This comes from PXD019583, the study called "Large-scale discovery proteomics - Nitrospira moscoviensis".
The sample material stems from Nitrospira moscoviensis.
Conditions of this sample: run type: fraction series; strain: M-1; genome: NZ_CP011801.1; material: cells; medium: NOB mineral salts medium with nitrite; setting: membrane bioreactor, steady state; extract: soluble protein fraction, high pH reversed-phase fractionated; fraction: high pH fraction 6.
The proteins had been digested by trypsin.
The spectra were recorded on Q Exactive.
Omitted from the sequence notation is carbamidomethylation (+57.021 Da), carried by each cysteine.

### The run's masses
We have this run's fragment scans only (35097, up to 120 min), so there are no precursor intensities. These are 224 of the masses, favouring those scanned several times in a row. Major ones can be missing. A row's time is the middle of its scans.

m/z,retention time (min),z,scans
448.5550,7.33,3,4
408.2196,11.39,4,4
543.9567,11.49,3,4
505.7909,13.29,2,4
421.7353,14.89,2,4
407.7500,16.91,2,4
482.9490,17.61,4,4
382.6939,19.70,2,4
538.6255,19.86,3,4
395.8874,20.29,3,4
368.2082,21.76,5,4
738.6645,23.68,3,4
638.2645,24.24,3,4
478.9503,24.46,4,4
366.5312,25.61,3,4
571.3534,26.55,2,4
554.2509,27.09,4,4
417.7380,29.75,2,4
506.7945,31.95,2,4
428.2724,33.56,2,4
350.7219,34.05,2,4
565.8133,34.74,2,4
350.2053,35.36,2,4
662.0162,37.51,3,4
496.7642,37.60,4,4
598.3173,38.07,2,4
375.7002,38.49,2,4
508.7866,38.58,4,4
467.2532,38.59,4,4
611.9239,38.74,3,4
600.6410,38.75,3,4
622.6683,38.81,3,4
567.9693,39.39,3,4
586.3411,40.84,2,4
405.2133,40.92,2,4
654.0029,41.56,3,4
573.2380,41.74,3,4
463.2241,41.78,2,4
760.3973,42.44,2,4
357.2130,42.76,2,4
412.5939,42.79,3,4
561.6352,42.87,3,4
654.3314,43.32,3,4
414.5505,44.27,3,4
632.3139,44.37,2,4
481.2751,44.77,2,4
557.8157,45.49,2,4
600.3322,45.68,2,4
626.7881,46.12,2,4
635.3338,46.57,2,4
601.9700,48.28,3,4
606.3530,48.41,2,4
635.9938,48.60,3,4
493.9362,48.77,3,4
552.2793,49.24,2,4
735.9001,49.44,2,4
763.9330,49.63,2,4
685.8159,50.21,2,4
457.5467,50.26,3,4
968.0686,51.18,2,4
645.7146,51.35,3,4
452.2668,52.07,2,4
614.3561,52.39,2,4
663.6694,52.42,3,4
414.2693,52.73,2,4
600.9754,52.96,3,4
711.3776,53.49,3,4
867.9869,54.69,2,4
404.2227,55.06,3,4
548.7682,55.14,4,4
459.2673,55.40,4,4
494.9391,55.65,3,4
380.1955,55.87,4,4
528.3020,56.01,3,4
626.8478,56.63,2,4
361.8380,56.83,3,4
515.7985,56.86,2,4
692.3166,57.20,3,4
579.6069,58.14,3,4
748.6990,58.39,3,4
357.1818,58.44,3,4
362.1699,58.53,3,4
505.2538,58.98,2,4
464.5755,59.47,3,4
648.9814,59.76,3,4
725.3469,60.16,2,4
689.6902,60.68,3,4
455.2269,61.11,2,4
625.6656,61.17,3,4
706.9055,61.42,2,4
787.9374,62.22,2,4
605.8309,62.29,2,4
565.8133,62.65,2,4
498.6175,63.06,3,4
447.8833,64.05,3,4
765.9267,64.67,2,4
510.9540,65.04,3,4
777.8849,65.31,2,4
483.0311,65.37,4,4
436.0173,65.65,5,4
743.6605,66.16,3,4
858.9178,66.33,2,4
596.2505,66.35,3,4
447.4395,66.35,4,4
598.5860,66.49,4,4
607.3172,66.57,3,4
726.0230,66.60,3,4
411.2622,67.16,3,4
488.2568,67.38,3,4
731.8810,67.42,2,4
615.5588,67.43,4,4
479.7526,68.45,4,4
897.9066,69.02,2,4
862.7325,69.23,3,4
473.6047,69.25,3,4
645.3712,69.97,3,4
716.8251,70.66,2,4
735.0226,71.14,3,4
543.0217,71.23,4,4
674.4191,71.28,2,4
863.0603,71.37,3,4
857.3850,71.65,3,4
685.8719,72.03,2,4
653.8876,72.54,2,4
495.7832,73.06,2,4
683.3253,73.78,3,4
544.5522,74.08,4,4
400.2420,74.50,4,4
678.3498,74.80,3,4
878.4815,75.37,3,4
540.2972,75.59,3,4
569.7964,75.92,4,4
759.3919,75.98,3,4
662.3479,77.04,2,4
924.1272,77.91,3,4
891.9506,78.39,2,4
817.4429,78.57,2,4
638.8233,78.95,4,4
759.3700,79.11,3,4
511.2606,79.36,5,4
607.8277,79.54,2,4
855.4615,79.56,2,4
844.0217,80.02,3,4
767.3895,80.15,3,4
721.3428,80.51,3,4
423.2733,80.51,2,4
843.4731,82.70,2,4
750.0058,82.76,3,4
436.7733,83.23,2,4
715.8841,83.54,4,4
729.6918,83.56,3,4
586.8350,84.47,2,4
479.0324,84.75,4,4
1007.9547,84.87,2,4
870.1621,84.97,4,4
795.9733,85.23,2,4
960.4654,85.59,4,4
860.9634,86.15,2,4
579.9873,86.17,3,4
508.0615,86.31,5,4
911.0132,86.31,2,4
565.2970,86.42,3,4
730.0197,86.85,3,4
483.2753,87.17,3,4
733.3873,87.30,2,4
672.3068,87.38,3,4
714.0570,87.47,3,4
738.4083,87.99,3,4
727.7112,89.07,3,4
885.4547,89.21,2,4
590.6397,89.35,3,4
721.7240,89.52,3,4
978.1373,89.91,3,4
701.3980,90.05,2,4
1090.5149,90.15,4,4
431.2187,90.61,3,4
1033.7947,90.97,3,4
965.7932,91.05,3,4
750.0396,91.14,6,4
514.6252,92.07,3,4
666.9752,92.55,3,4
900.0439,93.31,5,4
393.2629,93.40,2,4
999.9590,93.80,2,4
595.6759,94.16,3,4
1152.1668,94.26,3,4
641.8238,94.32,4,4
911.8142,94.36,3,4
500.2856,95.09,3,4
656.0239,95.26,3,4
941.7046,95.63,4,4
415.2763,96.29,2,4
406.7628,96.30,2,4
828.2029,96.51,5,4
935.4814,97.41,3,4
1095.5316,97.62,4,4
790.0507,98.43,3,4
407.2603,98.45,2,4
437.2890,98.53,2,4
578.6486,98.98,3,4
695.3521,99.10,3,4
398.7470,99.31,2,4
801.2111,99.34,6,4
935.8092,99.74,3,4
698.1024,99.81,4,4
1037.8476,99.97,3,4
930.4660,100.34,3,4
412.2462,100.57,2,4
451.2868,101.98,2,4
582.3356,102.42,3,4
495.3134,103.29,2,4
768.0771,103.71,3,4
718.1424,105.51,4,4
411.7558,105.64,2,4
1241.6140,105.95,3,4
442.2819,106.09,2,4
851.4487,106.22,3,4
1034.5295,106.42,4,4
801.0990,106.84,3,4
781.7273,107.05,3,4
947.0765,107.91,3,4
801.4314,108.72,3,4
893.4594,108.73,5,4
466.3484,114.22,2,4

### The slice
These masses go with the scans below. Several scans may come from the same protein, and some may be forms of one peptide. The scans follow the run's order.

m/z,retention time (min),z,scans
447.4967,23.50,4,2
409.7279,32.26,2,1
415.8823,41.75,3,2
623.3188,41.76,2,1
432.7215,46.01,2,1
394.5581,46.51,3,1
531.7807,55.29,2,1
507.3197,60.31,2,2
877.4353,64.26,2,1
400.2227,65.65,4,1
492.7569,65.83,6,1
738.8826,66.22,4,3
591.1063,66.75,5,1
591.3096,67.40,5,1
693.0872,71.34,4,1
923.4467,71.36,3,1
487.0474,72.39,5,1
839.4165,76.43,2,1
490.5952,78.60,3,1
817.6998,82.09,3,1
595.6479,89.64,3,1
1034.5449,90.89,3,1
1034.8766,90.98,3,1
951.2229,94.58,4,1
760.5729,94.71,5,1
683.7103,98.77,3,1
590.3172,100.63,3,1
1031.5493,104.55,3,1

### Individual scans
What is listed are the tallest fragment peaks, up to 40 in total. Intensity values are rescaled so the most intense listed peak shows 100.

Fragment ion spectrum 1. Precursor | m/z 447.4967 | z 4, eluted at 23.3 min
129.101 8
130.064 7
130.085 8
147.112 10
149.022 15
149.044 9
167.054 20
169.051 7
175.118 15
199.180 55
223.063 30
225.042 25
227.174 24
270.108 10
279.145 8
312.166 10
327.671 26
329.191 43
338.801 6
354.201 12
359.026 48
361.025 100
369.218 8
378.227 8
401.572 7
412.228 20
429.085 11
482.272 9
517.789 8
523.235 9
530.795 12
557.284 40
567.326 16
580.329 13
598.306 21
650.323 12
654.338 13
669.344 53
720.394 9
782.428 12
Proposed peptides: {"RPKPSKPGDVAPPMPGR": "strong"}
Protein: Pyruvate carboxylase subunit B (pycB, A0A0K2G978)
Ions assigned:
* 175.118 = y1
* 270.108 = internal PGD
* 279.145 = y5++
* 312.166 = y3-NH3
* 327.671 = y6++
* 329.191 = y3
* 482.272 = b9++
* 557.284 = y5
* 567.326 = b11++
* 654.338 = y6

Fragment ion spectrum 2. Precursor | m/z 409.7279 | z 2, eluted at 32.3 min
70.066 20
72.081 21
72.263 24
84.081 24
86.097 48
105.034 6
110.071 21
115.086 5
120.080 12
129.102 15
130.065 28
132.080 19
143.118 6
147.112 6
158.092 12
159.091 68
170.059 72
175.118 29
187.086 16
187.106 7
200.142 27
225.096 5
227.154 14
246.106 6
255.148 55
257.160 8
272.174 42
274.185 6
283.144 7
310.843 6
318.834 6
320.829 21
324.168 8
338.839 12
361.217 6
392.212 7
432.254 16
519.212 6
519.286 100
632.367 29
Proposed peptides: {"WLSASVR": "very strong"}
Protein: Putative Na+/H+ antiporter (NITMOv2_2038, A0A0K2GBY3)
Ions assigned:
* 72.081 = immonium V
* 86.097 = immonium L/I
* 158.092 = y1-NH3
* 159.091 = immonium W
* 175.118 = y1
* 187.106 = internal SV
* 246.106 = internal SAS
* 257.160 = y2-NH3
* 272.174 = a2
* 274.185 = y2
* 361.217 = y3
* 432.254 = y4
* 519.286 = y5
* 632.367 = y6

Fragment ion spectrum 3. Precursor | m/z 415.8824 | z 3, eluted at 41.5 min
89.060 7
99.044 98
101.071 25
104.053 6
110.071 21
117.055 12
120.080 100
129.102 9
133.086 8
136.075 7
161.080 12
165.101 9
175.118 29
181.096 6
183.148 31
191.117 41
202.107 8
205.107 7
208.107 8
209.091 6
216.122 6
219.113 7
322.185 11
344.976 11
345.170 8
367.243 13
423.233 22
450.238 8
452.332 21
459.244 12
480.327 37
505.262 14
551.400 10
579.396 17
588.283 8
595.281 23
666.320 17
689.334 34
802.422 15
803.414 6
Proposed peptides: {"AFQPITEHFR": "very strong"}
Protein: Pyruvate carboxylase subunit B (pycB, A0A0K2G978)
Ions assigned:
* 101.071 = immonium Q
* 110.071 = immonium H
* 120.080 = immonium F
* 175.118 = y1
* 191.117 = a2
* 219.113 = b2
* 322.185 = y2
* 345.170 = y5++
* 450.238 = y7++
* 459.244 = y3
* 505.262 = y8-H2O++
* 588.283 = y4
* 689.334 = y5
* 802.422 = y6
Probably mixed in: RPLLVAGDTFR, 3+, precursor 415.57. Ions: b3 367.243, y3 423.233, b4 480.327, b5 579.396, y5 595.281, y6 666.320

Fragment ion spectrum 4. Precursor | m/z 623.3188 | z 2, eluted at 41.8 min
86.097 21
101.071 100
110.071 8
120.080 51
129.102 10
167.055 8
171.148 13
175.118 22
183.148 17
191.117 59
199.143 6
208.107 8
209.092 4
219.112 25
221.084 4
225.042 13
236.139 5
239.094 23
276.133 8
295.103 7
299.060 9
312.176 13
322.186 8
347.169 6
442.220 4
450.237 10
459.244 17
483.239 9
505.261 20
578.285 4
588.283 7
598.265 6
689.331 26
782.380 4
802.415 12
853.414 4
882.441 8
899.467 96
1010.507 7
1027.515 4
Same neutral mass as scan 3, at another charge and at about the same time. Recurring here: that scan's b2, y1, y2, y3, y4, y5, y6 and y7++.
Proposed peptides: {"AFQPITEHFR": "very strong"}
Protein: Pyruvate carboxylase subunit B (pycB, A0A0K2G978)
Ions assigned:
* 86.097 = immonium L/I
* 101.071 = immonium Q
* 110.071 = immonium H
* 120.080 = immonium F
* 175.118 = y1
* 191.117 = a2
* 219.112 = b2
* 276.133 = internal FQ
* 322.186 = y2
* 347.169 = b3
* 442.220 = y3-NH3
* 450.237 = y7++
* 459.244 = y3
* 505.261 = y8-H2O++
* 578.285 = internal PITEH
* 588.283 = y4
* 689.331 = y5
* 802.415 = y6
* 882.441 = y7-NH3
* 899.467 = y7
* 1010.507 = y8-NH3
* 1027.515 = y8

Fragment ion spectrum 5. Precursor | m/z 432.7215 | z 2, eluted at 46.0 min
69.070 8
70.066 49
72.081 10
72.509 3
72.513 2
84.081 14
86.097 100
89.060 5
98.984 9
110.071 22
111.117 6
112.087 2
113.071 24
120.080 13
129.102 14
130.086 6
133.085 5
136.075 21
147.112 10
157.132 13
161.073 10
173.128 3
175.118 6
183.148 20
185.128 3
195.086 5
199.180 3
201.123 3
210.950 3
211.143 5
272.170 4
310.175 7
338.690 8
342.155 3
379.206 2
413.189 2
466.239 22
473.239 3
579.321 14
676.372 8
Proposed peptides: {"GMPLSFGR": "very strong"}
Protein: Rieske iron-sulfur protein (NITMOv2_4519, A0A0K2GIW0)
Ions assigned:
* 70.066 = immonium P
* 86.097 = immonium L/I
* 112.087 = immonium R-NH3
* 120.080 = immonium F
* 161.073 = a2
* 173.128 = internal LS-CO
* 175.118 = y1
* 183.148 = internal PL-CO
* 201.123 = internal LS
* 211.143 = internal PL
* 338.690 = y6++
* 379.206 = y3
* 466.239 = y4
* 579.321 = y5
* 676.372 = y6

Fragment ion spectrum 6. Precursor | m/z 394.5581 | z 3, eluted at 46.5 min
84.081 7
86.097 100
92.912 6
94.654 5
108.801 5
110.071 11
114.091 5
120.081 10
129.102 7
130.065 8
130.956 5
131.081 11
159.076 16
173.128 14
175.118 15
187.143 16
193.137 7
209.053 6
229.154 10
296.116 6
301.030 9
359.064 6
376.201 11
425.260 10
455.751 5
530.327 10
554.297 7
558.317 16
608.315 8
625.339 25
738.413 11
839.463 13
Proposed peptides: {"LSAATIAEHLR": "very strong"}
Protein: Uncharacterized protein (NITMOv2_0261, A0A0K2G6Z1)
Ions assigned:
* 86.097 = immonium L/I
* 110.071 = immonium H
* 131.081 = internal SA-CO
* 159.076 = internal SA
* 173.128 = a2
* 175.118 = y1
* 425.260 = y3
* 455.751 = y8++
* 554.297 = y4
* 608.315 = y5-NH3
* 625.339 = y5
* 738.413 = y6
* 839.463 = y7

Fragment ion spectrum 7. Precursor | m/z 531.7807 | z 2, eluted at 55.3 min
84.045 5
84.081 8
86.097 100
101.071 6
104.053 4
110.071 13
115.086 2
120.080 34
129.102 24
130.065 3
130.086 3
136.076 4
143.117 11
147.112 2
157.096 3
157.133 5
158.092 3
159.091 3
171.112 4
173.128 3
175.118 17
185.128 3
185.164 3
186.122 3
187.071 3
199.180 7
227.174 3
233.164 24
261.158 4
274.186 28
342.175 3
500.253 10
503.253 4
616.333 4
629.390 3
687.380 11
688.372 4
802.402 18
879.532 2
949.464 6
Proposed peptides: {"IFDALNDVR": "very strong"}
Protein: Pyruvate carboxylase subunit B (pycB, A0A0K2G978)
Ions assigned:
* 86.097 = immonium L/I
* 120.080 = immonium F
* 157.133 = internal AL-CO
* 158.092 = y1-NH3
* 175.118 = y1
* 185.128 = internal AL
* 187.071 = internal DA
* 233.164 = a2
* 261.158 = b2
* 274.186 = y2
* 503.253 = y4
* 616.333 = y5
* 687.380 = y6
* 802.402 = y7
* 949.464 = y8

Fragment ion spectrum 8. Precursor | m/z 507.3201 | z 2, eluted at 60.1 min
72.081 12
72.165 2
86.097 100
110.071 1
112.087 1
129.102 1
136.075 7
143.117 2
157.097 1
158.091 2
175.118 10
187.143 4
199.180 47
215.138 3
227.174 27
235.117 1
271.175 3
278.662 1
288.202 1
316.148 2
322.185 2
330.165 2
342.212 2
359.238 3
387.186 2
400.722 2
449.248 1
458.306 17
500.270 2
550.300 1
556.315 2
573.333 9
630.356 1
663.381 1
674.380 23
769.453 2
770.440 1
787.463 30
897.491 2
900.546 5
Proposed peptides: {"ILITDVALR": "very strong"}
Protein: Pyruvate carboxylase subunit B (pycB, A0A0K2G978)
Ions assigned:
* 72.081 = immonium V
* 86.097 = immonium L/I
* 112.087 = immonium R-NH3
* 158.091 = y1-NH3
* 175.118 = y1
* 187.143 = internal IT-CO
* 199.180 = a2
* 215.138 = internal IT
* 227.174 = b2
* 271.175 = y2-NH3
* 288.202 = y2
* 316.148 = internal TDV
* 330.165 = internal ITD
* 342.212 = y3-NH3
* 359.238 = y3
* 387.186 = internal TDVA
* 458.306 = y4
* 573.333 = y5
* 674.380 = y6
* 769.453 = y7-H2O
* 770.440 = y7-NH3
* 787.463 = y7
* 900.546 = y8

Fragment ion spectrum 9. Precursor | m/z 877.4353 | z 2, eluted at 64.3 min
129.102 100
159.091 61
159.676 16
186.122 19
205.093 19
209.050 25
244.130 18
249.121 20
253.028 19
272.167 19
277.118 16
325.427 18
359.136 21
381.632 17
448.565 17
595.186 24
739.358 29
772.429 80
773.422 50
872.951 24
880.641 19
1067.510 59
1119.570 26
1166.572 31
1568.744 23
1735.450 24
Proposed peptides: {"EFQILRQFM(ox)ESPGR": "very weak", "GKGTGWVTAEYSMLPR picked at isotope +1": "very weak"}
Protein: Phosphate regulon transcriptional regulatory protein PhoB (NITMOv2_4755, A0A0K2GJU6), if the peptide is right
Ions assigned (first sequence):
* 249.121 = a2
* 277.118 = b2

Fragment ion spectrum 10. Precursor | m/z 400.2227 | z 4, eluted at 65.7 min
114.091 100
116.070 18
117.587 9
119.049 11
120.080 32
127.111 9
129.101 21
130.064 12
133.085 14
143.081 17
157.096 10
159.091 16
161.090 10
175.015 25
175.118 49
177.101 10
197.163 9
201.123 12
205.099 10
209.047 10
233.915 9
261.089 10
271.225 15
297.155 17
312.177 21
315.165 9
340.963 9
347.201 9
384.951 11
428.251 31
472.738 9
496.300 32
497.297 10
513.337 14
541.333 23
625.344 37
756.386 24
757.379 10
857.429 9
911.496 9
Proposed peptides: {"KADLLLSTMEALHR": "very strong"}
Protein: TldD/PmbA family protein (NITMOv2_4831, A0A0K2GK14)
Ions assigned:
* 175.118 = y1
* 297.155 = b3-H2O
* 312.177 = y2
* 315.165 = b3
* 428.251 = b4
* 472.738 = y8++
* 496.300 = y4
* 513.337 = a5
* 541.333 = b5
* 625.344 = y5
* 756.386 = y6
* 857.429 = y7

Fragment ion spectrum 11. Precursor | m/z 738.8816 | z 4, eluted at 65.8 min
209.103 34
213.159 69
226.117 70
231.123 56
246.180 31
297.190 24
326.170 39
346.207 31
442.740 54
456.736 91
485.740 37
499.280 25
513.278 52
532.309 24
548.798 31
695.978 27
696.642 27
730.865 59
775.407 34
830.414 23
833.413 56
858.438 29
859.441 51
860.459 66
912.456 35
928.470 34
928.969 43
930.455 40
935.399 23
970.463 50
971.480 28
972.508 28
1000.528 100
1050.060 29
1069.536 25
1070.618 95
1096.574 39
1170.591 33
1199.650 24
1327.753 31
Proposed peptides: {"GPAVAHELHLAPVEFNVTVHGETYHVK picked at isotope +1": "strong"}
Protein: Pyruvate carboxylase subunit B (pycB, A0A0K2G978)
Ions assigned:
* 226.117 = b3
* 246.180 = y2
* 326.170 = internal PVE
* 456.736 = b9++
* 485.740 = y8++
* 513.278 = b10++
* 548.798 = b11++
* 775.407 = b8
* 830.414 = y14++
* 833.413 = y7
* 912.456 = b9
* 928.470 = y16++
* 928.969 = y16++ M+1
* 970.463 = y8
* 1069.536 = y9
* 1096.574 = b11
* 1170.591 = y10

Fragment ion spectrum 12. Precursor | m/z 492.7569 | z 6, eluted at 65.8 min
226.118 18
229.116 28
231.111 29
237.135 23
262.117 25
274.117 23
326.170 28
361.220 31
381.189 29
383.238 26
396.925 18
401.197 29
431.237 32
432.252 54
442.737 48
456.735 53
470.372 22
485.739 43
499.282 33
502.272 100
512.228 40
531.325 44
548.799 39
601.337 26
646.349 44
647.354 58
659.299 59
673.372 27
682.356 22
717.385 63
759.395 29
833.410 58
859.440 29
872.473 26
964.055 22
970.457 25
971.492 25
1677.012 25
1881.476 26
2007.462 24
Proposed peptides: {"GPAVAHELHLAPVEFNVTVHGETYHVK": "strong"}
Protein: Pyruvate carboxylase subunit B (pycB, A0A0K2G978)
Ions assigned:
* 226.118 = b3
* 326.170 = internal PVE
* 383.238 = y3
* 456.735 = b9++
* 485.739 = y8++
* 548.799 = b11++
* 647.354 = y5
* 833.410 = y7
* 970.457 = y8

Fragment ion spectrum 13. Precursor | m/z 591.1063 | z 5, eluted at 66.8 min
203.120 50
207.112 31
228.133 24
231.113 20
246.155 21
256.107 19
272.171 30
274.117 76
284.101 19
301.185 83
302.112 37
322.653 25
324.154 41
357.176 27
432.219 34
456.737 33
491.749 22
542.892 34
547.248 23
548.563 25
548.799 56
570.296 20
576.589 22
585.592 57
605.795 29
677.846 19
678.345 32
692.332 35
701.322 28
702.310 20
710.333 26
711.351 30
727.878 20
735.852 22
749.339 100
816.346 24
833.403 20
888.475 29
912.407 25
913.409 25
The same neutral mass as scan 12, at another charge. Recurring here: that scan's b9++, b11++ and y7.
Proposed peptides: {"GPAVAHELHLAPVEFNVTVHGETYHVK": "weak"}
Protein: Pyruvate carboxylase subunit B (pycB, A0A0K2G978), if the peptide is right
Ions assigned:
* 456.737 = b9++
* 548.799 = b11++
* 833.403 = y7

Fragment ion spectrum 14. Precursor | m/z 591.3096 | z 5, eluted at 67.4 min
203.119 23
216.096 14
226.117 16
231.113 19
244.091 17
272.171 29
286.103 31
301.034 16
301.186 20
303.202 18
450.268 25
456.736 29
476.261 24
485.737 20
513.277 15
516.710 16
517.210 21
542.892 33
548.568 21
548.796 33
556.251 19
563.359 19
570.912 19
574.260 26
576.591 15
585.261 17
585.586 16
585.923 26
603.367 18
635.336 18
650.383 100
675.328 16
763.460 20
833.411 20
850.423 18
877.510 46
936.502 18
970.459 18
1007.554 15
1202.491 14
Proposed peptides: {"GPAVAHELHLAPVEFNVTVHGETYHVK picked at isotope +1": "strong"}
Protein: Pyruvate carboxylase subunit B (pycB, A0A0K2G978)
Ions assigned:
* 226.117 = b3
* 456.736 = b9++
* 476.261 = internal PAVAH
* 485.737 = y8++
* 513.277 = b10++
* 548.796 = b11++
* 635.336 = y11++
* 833.411 = y7
* 970.459 = y8

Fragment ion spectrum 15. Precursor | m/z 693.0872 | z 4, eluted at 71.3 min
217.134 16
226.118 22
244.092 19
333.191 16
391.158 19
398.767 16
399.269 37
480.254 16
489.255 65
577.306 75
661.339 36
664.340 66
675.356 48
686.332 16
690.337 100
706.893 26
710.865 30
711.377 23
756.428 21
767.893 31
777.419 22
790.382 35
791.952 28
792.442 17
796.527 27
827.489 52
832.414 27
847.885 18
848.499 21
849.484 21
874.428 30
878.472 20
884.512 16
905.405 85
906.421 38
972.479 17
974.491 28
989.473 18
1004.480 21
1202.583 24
Proposed peptides: {"FGKPFERPFGTGVNETVDDSVWQR picked at isotope +1": "very strong"}
Protein: T6SS Phospholipase effector Tle1-like catalytic domain-containing protein (NITMOv2_1396, A0A0K2GA44)
Ions assigned:
* 244.092 = internal NE
* 333.191 = b3
* 480.254 = b8++
* 489.255 = y3
* 577.306 = b5
* 661.339 = b12++
* 675.356 = y5
* 710.865 = b13++
* 767.893 = b14++
* 790.382 = y6
* 832.414 = b15++
* 874.428 = y23+++
* 905.405 = y7
* 1004.480 = y8

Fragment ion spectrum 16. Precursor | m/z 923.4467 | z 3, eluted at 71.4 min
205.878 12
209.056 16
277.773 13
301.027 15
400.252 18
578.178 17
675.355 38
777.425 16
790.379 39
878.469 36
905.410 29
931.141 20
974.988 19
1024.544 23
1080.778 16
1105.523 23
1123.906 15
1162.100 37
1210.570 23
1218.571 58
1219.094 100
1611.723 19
Proposed peptides: {"FGKPFERPFGTGVNETVDDSVWQR": "weak"}
Protein: T6SS Phospholipase effector Tle1-like catalytic domain-containing protein (NITMOv2_1396, A0A0K2GA44), if the peptide is right
Ions assigned:
* 675.355 = y5
* 790.379 = y6
* 905.410 = y7
* 1105.523 = y9
* 1218.571 = y21++

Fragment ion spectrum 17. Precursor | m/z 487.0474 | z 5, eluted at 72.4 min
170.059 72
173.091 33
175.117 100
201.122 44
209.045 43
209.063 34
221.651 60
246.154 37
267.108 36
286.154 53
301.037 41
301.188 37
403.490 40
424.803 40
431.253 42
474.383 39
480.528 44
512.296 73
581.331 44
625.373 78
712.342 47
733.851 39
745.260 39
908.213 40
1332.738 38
Proposed peptides: {"VWGEGYALEEHALDVHIHSLR": "strong"}
Protein: Phosphate regulon transcriptional regulatory protein PhoB (NITMOv2_4755, A0A0K2GJU6)
Ions assigned:
* 175.117 = y1
* 286.154 = b2
* 431.253 = y7++
* 512.296 = y4
* 625.373 = y5

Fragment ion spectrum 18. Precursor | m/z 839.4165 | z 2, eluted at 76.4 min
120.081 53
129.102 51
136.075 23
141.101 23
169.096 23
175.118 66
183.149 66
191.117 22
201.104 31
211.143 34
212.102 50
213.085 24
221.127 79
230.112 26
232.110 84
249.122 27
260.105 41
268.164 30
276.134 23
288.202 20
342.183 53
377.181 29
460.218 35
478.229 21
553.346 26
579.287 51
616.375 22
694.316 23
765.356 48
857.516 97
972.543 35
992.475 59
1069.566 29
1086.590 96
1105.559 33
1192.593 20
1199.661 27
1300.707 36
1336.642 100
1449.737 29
Proposed peptides: {"MPIGSSLNLADVSSMR": "very strong"}
Protein: Uncharacterized protein (NITMOv2_0261, A0A0K2G6Z1)
Ions assigned:
* 175.118 = y1
* 201.104 = a2
* 268.164 = internal PIG
* 342.183 = b3
* 579.287 = y5
* 694.316 = y6
* 765.356 = y7
* 992.475 = y9
* 1105.559 = y10
* 1192.593 = y11
* 1336.642 = y13
* 1449.737 = y14

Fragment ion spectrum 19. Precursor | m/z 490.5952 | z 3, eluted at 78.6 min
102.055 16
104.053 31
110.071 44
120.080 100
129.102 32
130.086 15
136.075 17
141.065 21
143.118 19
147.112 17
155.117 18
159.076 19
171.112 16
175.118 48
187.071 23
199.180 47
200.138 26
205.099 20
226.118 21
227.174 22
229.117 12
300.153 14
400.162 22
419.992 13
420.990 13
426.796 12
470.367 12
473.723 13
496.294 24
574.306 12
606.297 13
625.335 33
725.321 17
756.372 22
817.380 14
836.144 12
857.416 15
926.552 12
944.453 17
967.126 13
Against scan 10, the neutral mass is about 128.10 Da lighter. Shared peaks include scan 10's y1, y4, y5, y6 and y7. Shifted by that mass: that scan's b3 to 187.071 (b2 here), b4 to 300.153 (b3 here).
Proposed peptides: {"ADLLLSTMEALHR": "very strong"}
Protein: TldD/PmbA family protein (NITMOv2_4831, A0A0K2GK14)
Ions assigned:
* 102.055 = immonium E
* 104.053 = immonium M
* 110.071 = immonium H
* 159.076 = a2
* 175.118 = y1
* 187.071 = b2
* 300.153 = b3
* 496.294 = y4
* 625.335 = y5
* 756.372 = y6
* 857.416 = y7
* 944.453 = y8

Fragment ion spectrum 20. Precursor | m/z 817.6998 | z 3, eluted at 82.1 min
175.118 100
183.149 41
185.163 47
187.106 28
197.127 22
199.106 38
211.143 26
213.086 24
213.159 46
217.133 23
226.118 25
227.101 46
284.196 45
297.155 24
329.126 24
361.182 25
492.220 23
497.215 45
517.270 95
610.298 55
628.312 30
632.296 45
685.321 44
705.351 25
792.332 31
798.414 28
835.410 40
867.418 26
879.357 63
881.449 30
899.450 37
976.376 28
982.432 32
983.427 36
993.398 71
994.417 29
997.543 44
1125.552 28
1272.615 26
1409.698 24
Proposed peptides: {"DVIYHGITPEFWNSCDGVADR": "very strong"}
Protein: TldD/PmbA family protein (NITMOv2_4831, A0A0K2GK14)
Ions assigned:
* 175.118 = y1
* 185.163 = internal VI-CO
* 187.106 = a2
* 199.106 = internal TP
* 213.159 = internal VI
* 227.101 = internal PE
* 361.182 = y3
* 497.215 = y9++
* 517.270 = y5
* 610.298 = b5-H2O
* 628.312 = b5
* 632.296 = y6
* 685.321 = b6
* 792.332 = y7
* 798.414 = b7
* 879.357 = y8
* 881.449 = b8-H2O
* 899.450 = b8
* 976.376 = y9-NH3
* 993.398 = y9
* 1125.552 = b10
* 1272.615 = b11

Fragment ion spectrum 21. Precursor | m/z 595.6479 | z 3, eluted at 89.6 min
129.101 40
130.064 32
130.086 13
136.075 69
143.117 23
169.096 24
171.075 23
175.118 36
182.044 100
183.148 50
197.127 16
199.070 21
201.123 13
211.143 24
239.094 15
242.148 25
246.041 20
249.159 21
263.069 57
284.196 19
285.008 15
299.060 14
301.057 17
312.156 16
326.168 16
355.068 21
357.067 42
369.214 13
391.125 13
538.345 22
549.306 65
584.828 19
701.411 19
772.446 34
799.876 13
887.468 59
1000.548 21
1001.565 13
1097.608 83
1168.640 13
Proposed peptides: {"DM(ox)AGLLAPLDAYHLIR": "very strong"}
Protein: Pyruvate carboxylase subunit B (pycB, A0A0K2G978)
Ions assigned:
* 136.075 = immonium Y
* 169.096 = internal AP
* 175.118 = y1
* 183.148 = internal PL-CO
* 199.070 = b2-CH4SO
* 211.143 = internal PL
* 242.148 = internal AGL
* 263.069 = b2
* 284.196 = internal GLL
* 326.168 = internal PLD
* 391.125 = b4
* 538.345 = y4
* 549.306 = y9++
* 584.828 = y10++
* 701.411 = y5
* 772.446 = y6
* 887.468 = y7
* 1000.548 = y8
* 1097.608 = y9
* 1168.640 = y10

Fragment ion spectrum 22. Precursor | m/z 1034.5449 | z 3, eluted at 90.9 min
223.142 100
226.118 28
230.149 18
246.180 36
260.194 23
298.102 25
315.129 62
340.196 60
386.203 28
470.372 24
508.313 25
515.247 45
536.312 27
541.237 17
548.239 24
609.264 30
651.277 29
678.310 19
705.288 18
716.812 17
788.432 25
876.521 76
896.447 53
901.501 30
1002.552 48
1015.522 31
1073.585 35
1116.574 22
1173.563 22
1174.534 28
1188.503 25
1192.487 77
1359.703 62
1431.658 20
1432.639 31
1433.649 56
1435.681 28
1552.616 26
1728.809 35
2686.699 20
Proposed peptides: {"KEMGYPPLVTPTSQIVGTQATLNVLTGER picked at isotope +1": "strong"}
Protein: Pyruvate carboxylase subunit B (pycB, A0A0K2G978)
Ions assigned:
* 230.149 = a2
* 386.203 = y7-NH3++
* 508.313 = internal PPLVT
* 609.264 = b5
* 788.432 = y7
* 901.501 = y8
* 1002.552 = y9
* 1015.522 = b9
* 1073.585 = y10
* 1116.574 = b10
* 1359.703 = y13

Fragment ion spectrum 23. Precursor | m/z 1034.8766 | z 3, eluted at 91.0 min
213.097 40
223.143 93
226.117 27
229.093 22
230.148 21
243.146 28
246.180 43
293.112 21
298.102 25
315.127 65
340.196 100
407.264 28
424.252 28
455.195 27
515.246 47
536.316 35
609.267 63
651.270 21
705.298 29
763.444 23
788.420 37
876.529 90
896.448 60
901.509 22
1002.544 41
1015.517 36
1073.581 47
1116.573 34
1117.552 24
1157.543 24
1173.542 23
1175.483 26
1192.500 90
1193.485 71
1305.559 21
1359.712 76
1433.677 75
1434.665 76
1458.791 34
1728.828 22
Proposed peptides: {"KEMGYPPLVTPTSQIVGTQATLNVLTGER picked at isotope +2": "moderate", "KEMGYPPLVTPTSQ(deam)IVGTQATLNVLTGER picked at isotope +1": "very weak"}
Protein: Pyruvate carboxylase subunit B (pycB, A0A0K2G978)
Ions assigned (first sequence):
* 230.148 = a2
* 407.264 = internal PPLV
* 609.267 = b5
* 788.420 = y7
* 901.509 = y8
* 1002.544 = y9
* 1015.517 = b9
* 1073.581 = y10
* 1116.573 = b10
* 1359.712 = y13
* 1458.791 = y14

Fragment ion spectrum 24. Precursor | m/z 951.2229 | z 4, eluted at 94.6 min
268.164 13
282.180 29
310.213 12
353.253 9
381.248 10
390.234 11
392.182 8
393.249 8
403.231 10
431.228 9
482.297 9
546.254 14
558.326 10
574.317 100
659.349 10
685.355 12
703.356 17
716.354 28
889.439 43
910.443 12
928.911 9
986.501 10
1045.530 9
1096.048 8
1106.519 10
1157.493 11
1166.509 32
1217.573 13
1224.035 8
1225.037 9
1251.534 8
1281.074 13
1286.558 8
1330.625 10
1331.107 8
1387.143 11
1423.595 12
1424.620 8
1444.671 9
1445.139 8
Proposed peptides: {"APLVTPGLYDLVLDPEHLSLTMHESCGHPSELDR picked at isotope +3": "strong"}
Protein: TldD/PmbA family protein (NITMOv2_4831, A0A0K2GK14)
Ions assigned:
* 268.164 = internal PGL
* 282.180 = b3
* 310.213 = internal PLV
* 353.253 = a4
* 381.248 = b4
* 392.182 = internal LYD
* 403.231 = y3
* 431.228 = internal PGLY
* 482.297 = b5
* 546.254 = internal PGLYD
* 716.354 = y6
* 910.443 = y8
* 1106.519 = y29+++
* 1157.493 = y10
* 1166.509 = y20++
* 1224.035 = y21++
* 1423.595 = y12

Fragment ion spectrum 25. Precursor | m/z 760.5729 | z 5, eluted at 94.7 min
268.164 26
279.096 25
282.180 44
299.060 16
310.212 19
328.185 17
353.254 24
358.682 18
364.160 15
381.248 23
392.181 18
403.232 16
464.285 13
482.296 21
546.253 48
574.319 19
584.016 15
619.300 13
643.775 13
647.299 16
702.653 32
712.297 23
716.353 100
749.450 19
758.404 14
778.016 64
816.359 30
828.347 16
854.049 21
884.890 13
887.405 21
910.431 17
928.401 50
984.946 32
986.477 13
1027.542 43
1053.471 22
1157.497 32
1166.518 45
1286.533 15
Proposed peptides: {"APLVTPGLYDLVLDPEHLSLTMHESCGHPSELDR": "very strong"}
Protein: TldD/PmbA family protein (NITMOv2_4831, A0A0K2GK14)
Ions assigned:
* 268.164 = internal PGL
* 279.096 = internal YD
* 282.180 = b3
* 310.212 = internal PLV
* 328.185 = internal DLV
* 353.254 = a4
* 358.682 = y6++
* 364.160 = internal PEH
* 381.248 = b4
* 392.181 = internal LYD
* 403.232 = y3
* 464.285 = b5-H2O
* 482.296 = b5
* 546.253 = internal PGLYD
* 619.300 = y5
* 643.775 = y11++
* 702.653 = y18+++
* 712.297 = y12++
* 716.353 = y6
* 749.450 = b8
* 778.016 = y20+++
* 816.359 = y21+++
* 828.347 = y14++
* 854.049 = y22+++
* 884.890 = y15++
* 910.431 = y8
* 928.401 = y16++
* 984.946 = y17++
* 1027.542 = b10
* 1053.471 = y18++
* 1157.497 = y10
* 1166.518 = y20++
* 1286.533 = y11

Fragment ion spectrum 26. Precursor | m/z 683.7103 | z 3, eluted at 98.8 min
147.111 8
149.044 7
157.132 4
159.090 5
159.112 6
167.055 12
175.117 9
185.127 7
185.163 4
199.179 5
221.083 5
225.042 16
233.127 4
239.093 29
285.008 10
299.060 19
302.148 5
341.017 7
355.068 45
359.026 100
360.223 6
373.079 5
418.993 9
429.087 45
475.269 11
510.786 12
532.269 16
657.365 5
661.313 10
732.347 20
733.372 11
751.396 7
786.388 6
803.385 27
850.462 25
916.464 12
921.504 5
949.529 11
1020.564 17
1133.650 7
Proposed peptides: {"VPAPIDGTVVAILAAEGDNVK": "very strong"}
Protein: Pyruvate carboxylase subunit B (pycB, A0A0K2G978)
Ions assigned:
* 147.111 = y1
* 360.223 = y3
* 532.269 = y5
* 661.313 = y6
* 732.347 = y7
* 751.396 = b8
* 803.385 = y8
* 850.462 = b9
* 916.464 = y9
* 949.529 = b10
* 1020.564 = b11
* 1133.650 = b12

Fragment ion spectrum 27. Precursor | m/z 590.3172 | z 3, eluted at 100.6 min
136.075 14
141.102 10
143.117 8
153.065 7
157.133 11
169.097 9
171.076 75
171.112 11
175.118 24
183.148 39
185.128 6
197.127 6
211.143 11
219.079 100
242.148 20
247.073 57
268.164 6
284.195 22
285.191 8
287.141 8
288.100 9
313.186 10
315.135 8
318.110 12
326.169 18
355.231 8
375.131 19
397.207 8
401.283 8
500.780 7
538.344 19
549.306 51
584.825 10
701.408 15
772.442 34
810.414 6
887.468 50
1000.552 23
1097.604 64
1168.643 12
Relative to scan 21, the neutral mass is about 15.99 Da lighter. The peaks in common include scan 21's y5, y6, y7, y8, y9, y9++, y10 and y10++. Moved by the same mass: scan 21's b2 to 247.073, b4 to 375.131.
Proposed peptides: {"DMAGLLAPLDAYHLIR": "very strong"}
Protein: Pyruvate carboxylase subunit B (pycB, A0A0K2G978)
Ions assigned:
* 136.075 = immonium Y
* 141.102 = internal AP-CO
* 143.117 = internal GL-CO
* 157.133 = internal LA-CO
* 169.097 = internal AP
* 171.112 = internal GL
* 175.118 = y1
* 183.148 = internal PL-CO
* 185.128 = internal LA
* 211.143 = internal PL
* 219.079 = a2
* 242.148 = internal AGL
* 247.073 = b2
* 284.195 = internal GLL
* 318.110 = b3
* 326.169 = internal PLD
* 355.231 = internal AGLL
* 375.131 = b4
* 397.207 = internal APLD
* 401.283 = y3
* 500.780 = y8++
* 538.344 = y4
* 549.306 = y9++
* 584.825 = y10++
* 701.408 = y5
* 772.442 = y6
* 887.468 = y7
* 1000.552 = y8
* 1097.604 = y9
* 1168.643 = y10

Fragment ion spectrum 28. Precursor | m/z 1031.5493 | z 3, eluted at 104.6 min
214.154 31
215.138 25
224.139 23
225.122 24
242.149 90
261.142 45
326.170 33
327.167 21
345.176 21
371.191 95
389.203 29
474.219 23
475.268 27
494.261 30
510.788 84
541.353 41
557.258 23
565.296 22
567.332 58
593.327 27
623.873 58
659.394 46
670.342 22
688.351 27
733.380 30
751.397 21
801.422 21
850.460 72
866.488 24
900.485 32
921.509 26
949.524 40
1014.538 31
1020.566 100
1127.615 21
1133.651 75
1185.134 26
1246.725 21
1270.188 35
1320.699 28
Proposed peptides: {"VPAPIDGTVVAILAAEGDNVKTDETLIQLE picked at isotope +1": "moderate", "PVAPIDGTVVAILAAEGDNVKTDETLIQLE picked at isotope +1": "very weak"}
Protein: Pyruvate carboxylase subunit B (pycB, A0A0K2G978), if the peptide is right
Ions assigned (first sequence):
* 261.142 = y2
* 326.170 = internal PID
* 327.167 = internal KTD-H2O
* 345.176 = internal KTD
* 371.191 = y3-H2O
* 389.203 = y3
* 474.219 = internal KTDE
* 494.261 = internal PAPID
* 593.327 = b6
* 733.380 = b8-H2O
* 751.397 = b8
* 850.460 = b9
* 949.524 = b10
* 1020.566 = b11
* 1133.651 = b12
* 1246.725 = b13

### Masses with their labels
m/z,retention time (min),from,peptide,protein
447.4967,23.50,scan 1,RPKPSKPGDVAPPMPGR,pycB
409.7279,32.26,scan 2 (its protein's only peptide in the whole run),WLSASVR,Putative Na+/H+ antiporter (A0A0K2GBY3) (rests on one peptide)
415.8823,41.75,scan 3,AFQPITEHFR,pycB
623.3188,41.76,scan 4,AFQPITEHFR,pycB
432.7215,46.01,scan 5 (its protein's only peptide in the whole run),GMPLSFGR,Rieske iron-sulfur protein (A0A0K2GIW0) (rests on one peptide)
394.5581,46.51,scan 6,LSAATIAEHLR,Uncharacterized protein (A0A0K2G6Z1)
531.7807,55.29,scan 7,IFDALNDVR,pycB
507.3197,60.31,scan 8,ILITDVALR,pycB
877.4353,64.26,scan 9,EFQILRQFM(ox)ESPGR (only a guess),"Phosphate regulon transcriptional regulatory protein PhoB (A0A0K2GJU6), if the peptide is right"
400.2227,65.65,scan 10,KADLLLSTMEALHR,TldD/PmbA family protein (A0A0K2GK14)
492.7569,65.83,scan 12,GPAVAHELHLAPVEFNVTVHGETYHVK,pycB
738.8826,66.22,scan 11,GPAVAHELHLAPVEFNVTVHGETYHVK picked at isotope +1,pycB
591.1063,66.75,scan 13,GPAVAHELHLAPVEFNVTVHGETYHVK (uncertain),"pycB, if the peptide is right"
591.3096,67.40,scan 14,GPAVAHELHLAPVEFNVTVHGETYHVK picked at isotope +1,pycB
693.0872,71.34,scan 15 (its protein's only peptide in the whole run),FGKPFERPFGTGVNETVDDSVWQR picked at isotope +1,T6SS Phospholipase effector Tle1-like catalytic domain-containing protein (A0A0K2GA44) (rests on one peptide)
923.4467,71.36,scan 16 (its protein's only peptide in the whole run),FGKPFERPFGTGVNETVDDSVWQR (uncertain),"T6SS Phospholipase effector Tle1-like catalytic domain-containing protein (A0A0K2GA44), if the peptide is right (rests on one peptide)"
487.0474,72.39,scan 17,VWGEGYALEEHALDVHIHSLR,Phosphate regulon transcriptional regulatory protein PhoB (A0A0K2GJU6)
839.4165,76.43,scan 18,MPIGSSLNLADVSSMR,Uncharacterized protein (A0A0K2G6Z1)
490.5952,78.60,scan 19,ADLLLSTMEALHR,TldD/PmbA family protein (A0A0K2GK14)
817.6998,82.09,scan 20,DVIYHGITPEFWNSCDGVADR,TldD/PmbA family protein (A0A0K2GK14)
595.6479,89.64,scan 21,DM(ox)AGLLAPLDAYHLIR,pycB
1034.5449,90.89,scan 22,KEMGYPPLVTPTSQIVGTQATLNVLTGER picked at isotope +1,pycB
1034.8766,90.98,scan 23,KEMGYPPLVTPTSQIVGTQATLNVLTGER picked at isotope +2 (uncertain),pycB
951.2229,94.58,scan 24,APLVTPGLYDLVLDPEHLSLTMHESCGHPSELDR picked at isotope +3,TldD/PmbA family protein (A0A0K2GK14)
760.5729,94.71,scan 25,APLVTPGLYDLVLDPEHLSLTMHESCGHPSELDR,TldD/PmbA family protein (A0A0K2GK14)
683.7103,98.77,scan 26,VPAPIDGTVVAILAAEGDNVK,pycB
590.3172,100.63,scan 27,DMAGLLAPLDAYHLIR,pycB
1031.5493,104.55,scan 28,VPAPIDGTVVAILAAEGDNVKTDETLIQLE picked at isotope +1 (uncertain),"pycB, if the peptide is right"

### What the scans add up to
- Scans 1, 3, 4, 7, 8, 11, 12, 14, 21, 22, 23, 26 and 27: 8 peptides of Pyruvate carboxylase subunit B (pycB, A0A0K2G978). These scans cover residues 45-53, 156-164, 216-231, 303-312, 370-398, 499-525, 576-592 and 622-642 of its 651 residues. Scans 13 and 28 may belong here too.
- Scans 6 and 18: 2 peptides of Uncharacterized protein (NITMOv2_0261, A0A0K2G6Z1). These scans cover residues 251-261 and 362-377 of its 425 residues.
- Scans 10, 19, 20, 24 and 25: 4 peptides of TldD/PmbA family protein (NITMOv2_4831, A0A0K2GK14). These scans cover residues 128-141, 229-262 and 422-442 of its 484 residues.